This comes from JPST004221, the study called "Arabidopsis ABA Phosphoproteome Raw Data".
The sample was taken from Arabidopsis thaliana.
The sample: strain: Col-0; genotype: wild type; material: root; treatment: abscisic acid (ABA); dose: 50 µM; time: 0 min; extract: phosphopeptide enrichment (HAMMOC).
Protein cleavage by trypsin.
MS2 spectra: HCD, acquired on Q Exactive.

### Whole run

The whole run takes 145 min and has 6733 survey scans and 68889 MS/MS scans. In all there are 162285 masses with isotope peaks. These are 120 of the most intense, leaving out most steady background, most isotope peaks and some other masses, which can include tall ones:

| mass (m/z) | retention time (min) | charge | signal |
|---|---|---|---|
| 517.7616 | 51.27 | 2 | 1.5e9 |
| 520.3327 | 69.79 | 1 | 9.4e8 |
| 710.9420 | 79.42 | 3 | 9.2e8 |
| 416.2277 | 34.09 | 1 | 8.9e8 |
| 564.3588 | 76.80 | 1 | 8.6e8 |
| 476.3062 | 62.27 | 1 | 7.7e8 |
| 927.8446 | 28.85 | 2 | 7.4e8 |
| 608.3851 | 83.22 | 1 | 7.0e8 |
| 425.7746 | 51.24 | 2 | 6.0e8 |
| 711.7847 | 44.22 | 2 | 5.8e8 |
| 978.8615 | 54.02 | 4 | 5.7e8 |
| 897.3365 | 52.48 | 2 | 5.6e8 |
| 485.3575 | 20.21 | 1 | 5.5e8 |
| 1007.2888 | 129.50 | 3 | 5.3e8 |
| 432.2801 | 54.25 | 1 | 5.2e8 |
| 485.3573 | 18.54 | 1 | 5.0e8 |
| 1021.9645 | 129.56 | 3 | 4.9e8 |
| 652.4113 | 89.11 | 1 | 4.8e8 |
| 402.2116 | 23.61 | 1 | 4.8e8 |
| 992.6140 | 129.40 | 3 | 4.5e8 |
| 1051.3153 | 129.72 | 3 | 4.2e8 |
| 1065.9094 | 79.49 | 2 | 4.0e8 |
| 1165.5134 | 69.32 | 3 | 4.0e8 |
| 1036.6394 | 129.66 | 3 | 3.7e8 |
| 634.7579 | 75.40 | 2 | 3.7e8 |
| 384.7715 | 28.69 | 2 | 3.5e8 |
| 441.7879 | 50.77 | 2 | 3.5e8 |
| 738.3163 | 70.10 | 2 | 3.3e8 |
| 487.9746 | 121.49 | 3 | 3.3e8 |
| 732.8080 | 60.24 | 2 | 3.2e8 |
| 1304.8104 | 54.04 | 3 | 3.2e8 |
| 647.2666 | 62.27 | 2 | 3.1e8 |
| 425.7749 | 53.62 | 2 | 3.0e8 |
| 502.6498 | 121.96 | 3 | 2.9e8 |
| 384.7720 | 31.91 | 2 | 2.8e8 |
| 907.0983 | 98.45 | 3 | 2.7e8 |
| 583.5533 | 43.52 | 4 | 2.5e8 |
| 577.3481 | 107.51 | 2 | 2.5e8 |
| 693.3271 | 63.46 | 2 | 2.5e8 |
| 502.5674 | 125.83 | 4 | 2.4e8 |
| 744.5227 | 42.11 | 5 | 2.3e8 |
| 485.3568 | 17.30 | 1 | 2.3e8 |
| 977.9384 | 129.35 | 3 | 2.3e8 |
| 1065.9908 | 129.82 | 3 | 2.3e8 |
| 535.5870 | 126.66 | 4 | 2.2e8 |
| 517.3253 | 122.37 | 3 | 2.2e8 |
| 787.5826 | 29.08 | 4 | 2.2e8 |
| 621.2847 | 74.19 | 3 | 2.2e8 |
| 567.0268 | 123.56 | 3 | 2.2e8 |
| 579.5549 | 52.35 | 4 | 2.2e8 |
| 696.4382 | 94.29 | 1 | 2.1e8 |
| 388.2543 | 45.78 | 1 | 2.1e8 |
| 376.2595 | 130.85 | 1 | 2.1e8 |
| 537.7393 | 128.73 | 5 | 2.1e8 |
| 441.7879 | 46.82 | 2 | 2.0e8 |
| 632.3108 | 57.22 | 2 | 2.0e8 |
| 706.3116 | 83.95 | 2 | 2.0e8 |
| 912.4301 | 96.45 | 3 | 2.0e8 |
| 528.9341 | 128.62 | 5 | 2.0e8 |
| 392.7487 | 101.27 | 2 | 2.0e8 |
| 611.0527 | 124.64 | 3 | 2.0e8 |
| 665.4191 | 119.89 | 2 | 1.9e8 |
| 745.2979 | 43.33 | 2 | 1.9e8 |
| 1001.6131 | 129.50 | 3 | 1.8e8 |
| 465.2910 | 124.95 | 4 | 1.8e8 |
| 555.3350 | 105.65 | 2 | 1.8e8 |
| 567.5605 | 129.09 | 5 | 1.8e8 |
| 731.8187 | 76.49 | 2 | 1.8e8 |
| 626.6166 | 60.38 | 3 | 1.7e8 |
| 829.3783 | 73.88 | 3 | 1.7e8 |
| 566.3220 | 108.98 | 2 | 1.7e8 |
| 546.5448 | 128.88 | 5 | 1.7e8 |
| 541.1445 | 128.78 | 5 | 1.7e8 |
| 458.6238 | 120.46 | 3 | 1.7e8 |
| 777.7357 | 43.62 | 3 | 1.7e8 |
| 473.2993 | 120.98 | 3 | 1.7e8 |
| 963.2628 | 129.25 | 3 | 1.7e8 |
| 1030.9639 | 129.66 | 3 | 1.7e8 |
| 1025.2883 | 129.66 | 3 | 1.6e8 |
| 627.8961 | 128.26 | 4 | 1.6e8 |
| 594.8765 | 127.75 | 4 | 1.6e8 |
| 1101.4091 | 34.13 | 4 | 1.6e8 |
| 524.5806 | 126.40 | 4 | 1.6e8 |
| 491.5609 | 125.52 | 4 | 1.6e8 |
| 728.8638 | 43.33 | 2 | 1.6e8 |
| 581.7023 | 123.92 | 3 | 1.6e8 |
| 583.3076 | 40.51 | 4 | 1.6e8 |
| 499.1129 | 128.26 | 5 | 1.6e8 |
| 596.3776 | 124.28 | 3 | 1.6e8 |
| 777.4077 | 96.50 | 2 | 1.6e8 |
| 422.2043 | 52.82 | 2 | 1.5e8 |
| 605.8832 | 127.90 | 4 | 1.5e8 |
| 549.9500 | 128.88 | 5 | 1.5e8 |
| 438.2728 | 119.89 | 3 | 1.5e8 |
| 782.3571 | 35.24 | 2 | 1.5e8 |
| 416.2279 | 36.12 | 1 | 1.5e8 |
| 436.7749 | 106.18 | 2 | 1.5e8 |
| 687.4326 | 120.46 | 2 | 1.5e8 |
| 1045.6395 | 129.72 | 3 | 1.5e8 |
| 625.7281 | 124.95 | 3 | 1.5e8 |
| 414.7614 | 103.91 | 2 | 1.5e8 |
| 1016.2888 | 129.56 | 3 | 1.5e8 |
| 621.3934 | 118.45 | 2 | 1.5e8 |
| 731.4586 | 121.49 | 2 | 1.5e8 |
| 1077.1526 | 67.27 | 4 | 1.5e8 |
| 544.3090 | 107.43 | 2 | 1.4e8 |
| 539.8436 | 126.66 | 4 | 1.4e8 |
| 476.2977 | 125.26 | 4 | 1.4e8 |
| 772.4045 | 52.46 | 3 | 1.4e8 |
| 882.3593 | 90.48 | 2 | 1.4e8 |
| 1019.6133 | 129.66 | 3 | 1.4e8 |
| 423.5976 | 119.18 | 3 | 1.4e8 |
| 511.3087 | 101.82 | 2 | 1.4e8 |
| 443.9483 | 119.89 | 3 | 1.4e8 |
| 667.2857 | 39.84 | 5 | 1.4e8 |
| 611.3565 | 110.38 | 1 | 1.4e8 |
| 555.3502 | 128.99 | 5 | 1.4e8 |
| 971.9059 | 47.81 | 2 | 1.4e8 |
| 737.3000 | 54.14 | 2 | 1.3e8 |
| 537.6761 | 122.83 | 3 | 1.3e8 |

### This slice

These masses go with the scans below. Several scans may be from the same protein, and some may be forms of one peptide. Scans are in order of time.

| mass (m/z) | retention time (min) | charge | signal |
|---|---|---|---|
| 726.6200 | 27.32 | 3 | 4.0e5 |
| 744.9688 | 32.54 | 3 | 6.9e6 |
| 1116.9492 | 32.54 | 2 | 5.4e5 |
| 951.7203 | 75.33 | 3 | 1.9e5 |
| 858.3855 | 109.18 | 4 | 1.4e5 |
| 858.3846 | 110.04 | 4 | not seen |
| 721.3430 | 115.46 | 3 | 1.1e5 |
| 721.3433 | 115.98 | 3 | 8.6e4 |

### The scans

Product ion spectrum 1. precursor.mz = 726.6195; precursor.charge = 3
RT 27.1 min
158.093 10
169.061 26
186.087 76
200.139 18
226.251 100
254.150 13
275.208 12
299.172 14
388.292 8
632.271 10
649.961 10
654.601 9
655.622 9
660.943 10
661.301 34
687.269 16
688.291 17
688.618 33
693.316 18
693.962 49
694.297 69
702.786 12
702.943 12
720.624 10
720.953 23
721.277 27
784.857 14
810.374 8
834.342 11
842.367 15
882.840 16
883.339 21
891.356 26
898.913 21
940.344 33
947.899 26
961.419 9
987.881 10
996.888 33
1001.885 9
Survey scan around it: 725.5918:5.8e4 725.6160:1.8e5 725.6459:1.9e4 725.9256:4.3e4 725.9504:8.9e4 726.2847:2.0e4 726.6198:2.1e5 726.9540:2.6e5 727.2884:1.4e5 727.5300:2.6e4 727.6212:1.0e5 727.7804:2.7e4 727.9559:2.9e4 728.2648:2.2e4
Best hit: ANLDM(+15.99)EQHS(+79.97)S(+79.97)ENEEIKK (0.90)
Interpreted peaks:
186.087: b2
694.297: precursor-H3PO4^3+i
693.962: precursor-H3PO4^3
996.888: y15^2
940.344: y14^2
169.061: b2-NH3
947.899: y15-H3PO4^2
891.356: y14-H3PO4^2
299.172: b3
702.943: y16^3
275.208: y2
987.881: y15-H2O^2
158.093: a2
388.292: y3

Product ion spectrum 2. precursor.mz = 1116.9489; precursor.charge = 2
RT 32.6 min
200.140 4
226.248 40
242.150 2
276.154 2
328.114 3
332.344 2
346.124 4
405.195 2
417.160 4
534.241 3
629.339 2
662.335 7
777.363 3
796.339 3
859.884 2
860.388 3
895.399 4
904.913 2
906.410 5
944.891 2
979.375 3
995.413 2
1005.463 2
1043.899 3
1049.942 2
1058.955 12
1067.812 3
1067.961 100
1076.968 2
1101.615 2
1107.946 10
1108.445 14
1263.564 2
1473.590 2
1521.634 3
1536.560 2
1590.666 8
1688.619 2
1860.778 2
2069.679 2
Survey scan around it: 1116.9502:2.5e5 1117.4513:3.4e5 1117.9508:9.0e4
Best hit: DTEAKS(+79.97)EEEEVEDKEEEK (0.99)
Interpreted peaks:
1067.961: precursor-H3PO4^2
1108.445: precursor-NH3^2
1107.946: precursor-H2O^2
1590.666: y13-H3PO4
662.335: y5
906.410: y7
417.160: b4
346.124: b3
200.140: internal AK
895.399: y15-H3PO4^2
328.114: b3-H2O
1043.899: b17^2
534.241: y4
777.363: y6
1521.634: y12
979.375: b16^2
860.388: y14-H3PO4^2+i
1473.590: b13-H3PO4
276.154: y2
1263.564: y10
1688.619: y13
405.195: y3
859.884: y14-H3PO4^2
1005.463: y8

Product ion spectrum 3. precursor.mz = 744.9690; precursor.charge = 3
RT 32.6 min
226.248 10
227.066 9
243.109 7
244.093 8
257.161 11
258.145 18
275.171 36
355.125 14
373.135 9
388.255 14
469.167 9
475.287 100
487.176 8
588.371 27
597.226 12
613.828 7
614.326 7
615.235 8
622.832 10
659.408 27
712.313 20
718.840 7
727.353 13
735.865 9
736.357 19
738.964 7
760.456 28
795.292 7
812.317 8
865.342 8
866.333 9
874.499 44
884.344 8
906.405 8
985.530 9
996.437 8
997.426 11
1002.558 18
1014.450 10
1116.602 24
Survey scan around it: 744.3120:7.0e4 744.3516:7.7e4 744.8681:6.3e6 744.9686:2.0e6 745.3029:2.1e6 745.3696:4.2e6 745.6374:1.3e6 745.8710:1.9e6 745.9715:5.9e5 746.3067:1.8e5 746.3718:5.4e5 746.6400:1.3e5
Best hit: DTEAKS(+79.97)EEEEVEDKEEEK (0.40) / DT(+79.97)EAKSEEEEVEDKEEEK (0.20)
The fragments leave the site open.
Interpreted peaks under the best match:
712.313: precursor-H3PO4^3
258.145: y2-H2O
906.405: y7
738.964: precursor-H2O^3
Probably mixed in: EDQNQNTAISIQK [z=2] - y2 275.171, b3 373.135, y3 388.255, y4 475.287, b4 487.176, y5 588.371, b5 615.235, y6 659.408, y7 760.456, y8 874.499, y9 1002.558, b9 1014.450, y10 1116.602

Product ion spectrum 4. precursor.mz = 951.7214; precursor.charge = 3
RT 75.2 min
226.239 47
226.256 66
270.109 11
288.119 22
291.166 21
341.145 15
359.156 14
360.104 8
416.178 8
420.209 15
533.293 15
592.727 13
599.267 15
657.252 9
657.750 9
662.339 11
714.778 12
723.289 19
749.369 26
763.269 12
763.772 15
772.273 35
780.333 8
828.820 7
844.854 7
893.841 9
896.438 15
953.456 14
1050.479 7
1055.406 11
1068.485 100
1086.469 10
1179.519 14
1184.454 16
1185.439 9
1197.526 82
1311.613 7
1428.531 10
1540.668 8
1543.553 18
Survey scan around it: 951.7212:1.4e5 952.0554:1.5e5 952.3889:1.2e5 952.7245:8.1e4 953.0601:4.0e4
Best hit: KS(+79.97)C(+57.02)HVHNAPSDDDIMFS(+79.97)QDHKPK (0.30) / KSC(+57.02)HVHNAPS(+79.97)DDDIMFS(+79.97)QDHKPK (0.25)
The fragments leave the site open.
Interpreted peaks under the best match:
1197.526: y9
772.273: b13^2
723.289: b13-H3PO4^2
1543.553: b13
599.267: y9^2
763.772: b13-NH3^2
1179.519: y9-H2O
714.778: b12^2
763.269: b13-H2O^2
1428.531: b12
657.750: b11^2+i
657.252: b11^2
1540.668: y12
828.820: b14^2

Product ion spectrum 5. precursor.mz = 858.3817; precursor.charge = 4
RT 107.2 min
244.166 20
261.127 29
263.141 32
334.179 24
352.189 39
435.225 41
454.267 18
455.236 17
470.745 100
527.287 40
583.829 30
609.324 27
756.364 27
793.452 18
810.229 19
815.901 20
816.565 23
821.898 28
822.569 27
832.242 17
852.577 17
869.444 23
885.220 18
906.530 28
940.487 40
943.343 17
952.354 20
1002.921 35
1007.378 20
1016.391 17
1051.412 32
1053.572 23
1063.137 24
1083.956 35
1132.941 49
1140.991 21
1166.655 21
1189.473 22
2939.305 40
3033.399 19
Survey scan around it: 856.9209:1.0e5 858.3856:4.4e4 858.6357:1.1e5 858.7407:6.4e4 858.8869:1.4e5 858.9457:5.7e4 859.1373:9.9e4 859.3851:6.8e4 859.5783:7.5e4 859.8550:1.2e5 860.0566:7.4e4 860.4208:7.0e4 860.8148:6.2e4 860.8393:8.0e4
Best hit: LM(+15.99)PEPTAIALLYAQQQQM(+15.99)TTHDNMGS(+79.97)GSER (0.30) / LM(+15.99)PEPTAIALLYAQQQQM(+15.99)TTHDNMGSGS(+79.97)ER (0.15) / LM(+15.99)PEPTAIALLYAQQQQMT(+79.97)THDNM(+15.99)GSGSER (0.05)
The fragments leave the site open.
Interpreted peaks under the best match:
1132.941: y19^2
940.487: b9
1083.956: y19-H3PO4^2
1051.412: y18^2
261.127: b2
756.364: b7
609.324: internal PEPTAI
1053.572: b10
869.444: b8
1189.473: y20^2
1166.655: b11
1007.378: y17-NH3^2
454.267: internal PTAIA
943.343: y16-NH3^2

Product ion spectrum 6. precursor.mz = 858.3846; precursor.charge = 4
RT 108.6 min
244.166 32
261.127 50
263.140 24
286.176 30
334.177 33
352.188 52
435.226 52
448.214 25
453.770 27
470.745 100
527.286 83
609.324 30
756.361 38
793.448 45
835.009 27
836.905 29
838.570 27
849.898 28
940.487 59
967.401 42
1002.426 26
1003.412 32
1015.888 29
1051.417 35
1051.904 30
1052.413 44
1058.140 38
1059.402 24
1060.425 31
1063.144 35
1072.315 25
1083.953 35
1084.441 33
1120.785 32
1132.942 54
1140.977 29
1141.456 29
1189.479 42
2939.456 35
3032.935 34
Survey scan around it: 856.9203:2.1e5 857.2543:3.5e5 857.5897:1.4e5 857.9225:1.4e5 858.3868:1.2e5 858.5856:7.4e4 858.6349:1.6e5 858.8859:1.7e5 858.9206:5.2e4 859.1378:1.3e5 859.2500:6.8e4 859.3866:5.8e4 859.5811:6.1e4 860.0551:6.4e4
Best hit: LM(+15.99)PEPTAIALLYAQQQQMTTHDNM(+15.99)GS(+79.97)GSER (0.45) / LM(+15.99)PEPTAIALLYAQQQQM(+15.99)TTHDNMGS(+79.97)GSER (0.25) / LM(+15.99)PEPTAIALLYAQQQQMT(+79.97)THDNM(+15.99)GSGSER (0.10) / LM(+15.99)PEPTAIALLYAQQQQMTT(+79.97)HDNM(+15.99)GSGSER (0.10)
The fragments leave the site open.
Interpreted peaks under the best match:
940.487: b9
1132.942: y19^2
261.127: b2
1189.479: y20^2
756.361: b7
1051.417: y18^2
1083.953: y19-H3PO4^2
286.176: internal TAI
609.324: internal PEPTAI
1015.888: y17^2
1002.426: y18-H3PO4^2
448.214: y4

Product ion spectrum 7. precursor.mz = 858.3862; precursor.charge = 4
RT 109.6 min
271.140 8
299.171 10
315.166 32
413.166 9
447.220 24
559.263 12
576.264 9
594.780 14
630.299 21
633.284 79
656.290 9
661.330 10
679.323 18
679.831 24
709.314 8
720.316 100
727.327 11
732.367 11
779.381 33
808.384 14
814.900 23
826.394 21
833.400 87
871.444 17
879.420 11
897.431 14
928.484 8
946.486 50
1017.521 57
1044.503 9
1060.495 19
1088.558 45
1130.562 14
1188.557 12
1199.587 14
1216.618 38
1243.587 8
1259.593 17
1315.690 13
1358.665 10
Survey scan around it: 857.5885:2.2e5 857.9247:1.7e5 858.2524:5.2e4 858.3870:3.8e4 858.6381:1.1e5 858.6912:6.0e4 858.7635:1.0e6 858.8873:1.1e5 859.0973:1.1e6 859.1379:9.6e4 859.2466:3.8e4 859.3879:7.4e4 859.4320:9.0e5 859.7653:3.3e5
Best hit: LMPEPTAIALLYAQQQQM(+15.99)TTHDNM(+15.99)GS(+79.97)GSER (0.35) / LM(+15.99)PEPTAIALLYAQQQQMTTHDNM(+15.99)GS(+79.97)GSER (0.15)
The fragments leave the site open.
Interpreted peaks under the best match: none made
Probably mixed in: SINPDEAVAYGAAVQAAILSGEGNEK [z=3] - b3 315.166, y4 447.220, y5 576.264, y6 633.284, b6 656.290, y7 720.316, b7 727.327, b8 826.394, y8 833.400, b9 897.431, y9 946.486, y10 1017.521, b10 1060.495, y11 1088.558, b12 1188.557, y12 1216.618, b13 1259.593, y13 1315.690, b14 1358.665

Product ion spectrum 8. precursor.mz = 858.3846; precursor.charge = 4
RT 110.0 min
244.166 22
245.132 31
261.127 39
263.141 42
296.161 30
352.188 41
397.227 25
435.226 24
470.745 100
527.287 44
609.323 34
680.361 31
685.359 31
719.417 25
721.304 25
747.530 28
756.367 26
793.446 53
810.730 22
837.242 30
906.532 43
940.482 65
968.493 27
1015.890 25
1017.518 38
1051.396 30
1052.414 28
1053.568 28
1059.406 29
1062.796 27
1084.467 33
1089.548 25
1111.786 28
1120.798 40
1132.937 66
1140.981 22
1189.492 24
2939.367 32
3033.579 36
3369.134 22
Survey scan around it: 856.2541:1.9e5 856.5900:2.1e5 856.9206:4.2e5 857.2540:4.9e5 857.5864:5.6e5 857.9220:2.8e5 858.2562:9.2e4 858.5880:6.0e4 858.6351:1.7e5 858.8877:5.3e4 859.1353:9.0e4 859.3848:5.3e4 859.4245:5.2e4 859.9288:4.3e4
Best hit: LM(+15.99)PEPTAIALLYAQQQQM(+15.99)TTHDNMGS(+79.97)GSER (0.35) / LM(+15.99)PEPTAIALLYAQQQQM(+15.99)TTHDNMGSGS(+79.97)ER (0.10) / LM(+15.99)PEPTAIALLYAQQQQMT(+79.97)THDNM(+15.99)GSGSER (0.05)
The fragments leave the site open.
Interpreted peaks under the best match:
1132.937: y19^2
940.482: b9
261.127: b2
609.323: internal PEPTAI
1051.396: y18^2
1053.568: b10
756.367: b7
1015.890: y17^2
1189.492: y20^2

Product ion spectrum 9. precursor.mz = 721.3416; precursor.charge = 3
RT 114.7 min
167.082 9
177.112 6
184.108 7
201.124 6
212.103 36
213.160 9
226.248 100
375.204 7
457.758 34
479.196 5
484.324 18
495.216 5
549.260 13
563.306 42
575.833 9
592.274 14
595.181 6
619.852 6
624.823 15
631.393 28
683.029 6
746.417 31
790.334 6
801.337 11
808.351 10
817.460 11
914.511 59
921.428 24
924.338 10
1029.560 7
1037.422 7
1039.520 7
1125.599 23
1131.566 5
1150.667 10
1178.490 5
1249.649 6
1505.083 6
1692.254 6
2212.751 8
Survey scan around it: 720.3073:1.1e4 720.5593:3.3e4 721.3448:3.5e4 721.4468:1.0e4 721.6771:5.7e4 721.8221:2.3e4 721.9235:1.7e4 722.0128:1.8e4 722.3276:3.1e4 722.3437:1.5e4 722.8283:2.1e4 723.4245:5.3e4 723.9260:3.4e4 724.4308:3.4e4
Best hit: AS(+79.97)SGPDLSEIPNPADFPVIR (0.45) / ASS(+79.97)GPDLSEIPNPADFPVIR (0.40) / ASSGPDLS(+79.97)EIPNPADFPVIR (0.05)
The fragments leave the site open.
Interpreted peaks under the best match:
914.511: y8
563.306: y10^2
212.103: internal PN
457.758: y8^2
746.417: y6
631.393: y5
1125.599: y10
484.324: y4
817.460: y7
924.338: b9
213.160: internal VI
1037.422: b10
184.108: internal PN-CO
201.124: internal LS
619.852: y11^2
595.181: b6

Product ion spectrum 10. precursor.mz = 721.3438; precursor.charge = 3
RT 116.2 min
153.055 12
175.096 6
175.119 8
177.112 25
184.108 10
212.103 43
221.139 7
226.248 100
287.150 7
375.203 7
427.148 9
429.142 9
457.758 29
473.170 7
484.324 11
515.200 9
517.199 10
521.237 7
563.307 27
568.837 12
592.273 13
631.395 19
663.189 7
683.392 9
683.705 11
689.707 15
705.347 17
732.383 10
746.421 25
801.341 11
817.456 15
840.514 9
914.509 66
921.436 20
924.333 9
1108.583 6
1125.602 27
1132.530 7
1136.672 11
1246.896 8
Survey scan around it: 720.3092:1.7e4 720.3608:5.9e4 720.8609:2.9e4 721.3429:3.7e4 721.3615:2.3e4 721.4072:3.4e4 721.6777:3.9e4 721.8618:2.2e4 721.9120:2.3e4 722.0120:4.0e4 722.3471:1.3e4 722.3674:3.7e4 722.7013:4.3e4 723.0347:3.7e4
Best hit: ASSGPDLS(+79.97)EIPNPADFPVIR (0.55) / AS(+79.97)SGPDLSEIPNPADFPVIR (0.20) / ASS(+79.97)GPDLSEIPNPADFPVIR (0.15)
The fragments leave the site open.
Interpreted peaks under the best match:
914.509: y8
212.103: internal PN
457.758: y8^2
1125.602: y10
563.307: y10^2
746.421: y6
921.436: y16-H2O^2
631.395: y5
817.456: y7
484.324: y4
184.108: internal PN-CO
924.333: b9
175.119: y1
1108.583: y10-NH3

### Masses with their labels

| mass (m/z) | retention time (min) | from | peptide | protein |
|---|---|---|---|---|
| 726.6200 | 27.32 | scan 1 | ANLDM(+15.99)EQHS(+79.97)S(+79.97)ENEEIKK | RH27 |
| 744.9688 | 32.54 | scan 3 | DTEAKS(+79.97)EEEEVEDKEEEK (only a guess) | RH27, if the peptide is right |
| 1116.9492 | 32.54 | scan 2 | DTEAKS(+79.97)EEEEVEDKEEEK | RH27 |
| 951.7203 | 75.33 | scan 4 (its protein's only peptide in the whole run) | KS(+79.97)C(+57.02)HVHNAPSDDDIMFS(+79.97)QDHKPK (only a guess) | PAT02, if the peptide is right (rests on one peptide) |
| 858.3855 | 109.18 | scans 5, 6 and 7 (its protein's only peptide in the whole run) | LM(+15.99)PEPTAIALLYAQQQQMTTHDNM(+15.99)GS(+79.97)GSER (site uncertain) | HSP70-8 (rests on one peptide) |
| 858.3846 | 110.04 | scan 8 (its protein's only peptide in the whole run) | LM(+15.99)PEPTAIALLYAQQQQM(+15.99)TTHDNMGS(+79.97)GSER (only a guess) | HSP70-8, if the peptide is right (rests on one peptide) |
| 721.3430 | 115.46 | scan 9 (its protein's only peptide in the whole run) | AS(+79.97)SGPDLSEIPNPADFPVIR (site uncertain) | hypothetical protein (A0A7G2FHF4) (rests on one peptide) |
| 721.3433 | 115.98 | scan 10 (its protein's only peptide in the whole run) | ASSGPDLS(+79.97)EIPNPADFPVIR (site uncertain) | hypothetical protein (A0A7G2FHF4) (rests on one peptide) |

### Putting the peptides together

- Scans 1 and 2: 2 peptides of DEAD-box ATP-dependent RNA helicase 27 (RH27, Q9SB89). These scans cover residues 2-18 and 126-143 of its 633 residues. Scan 3 may belong here too.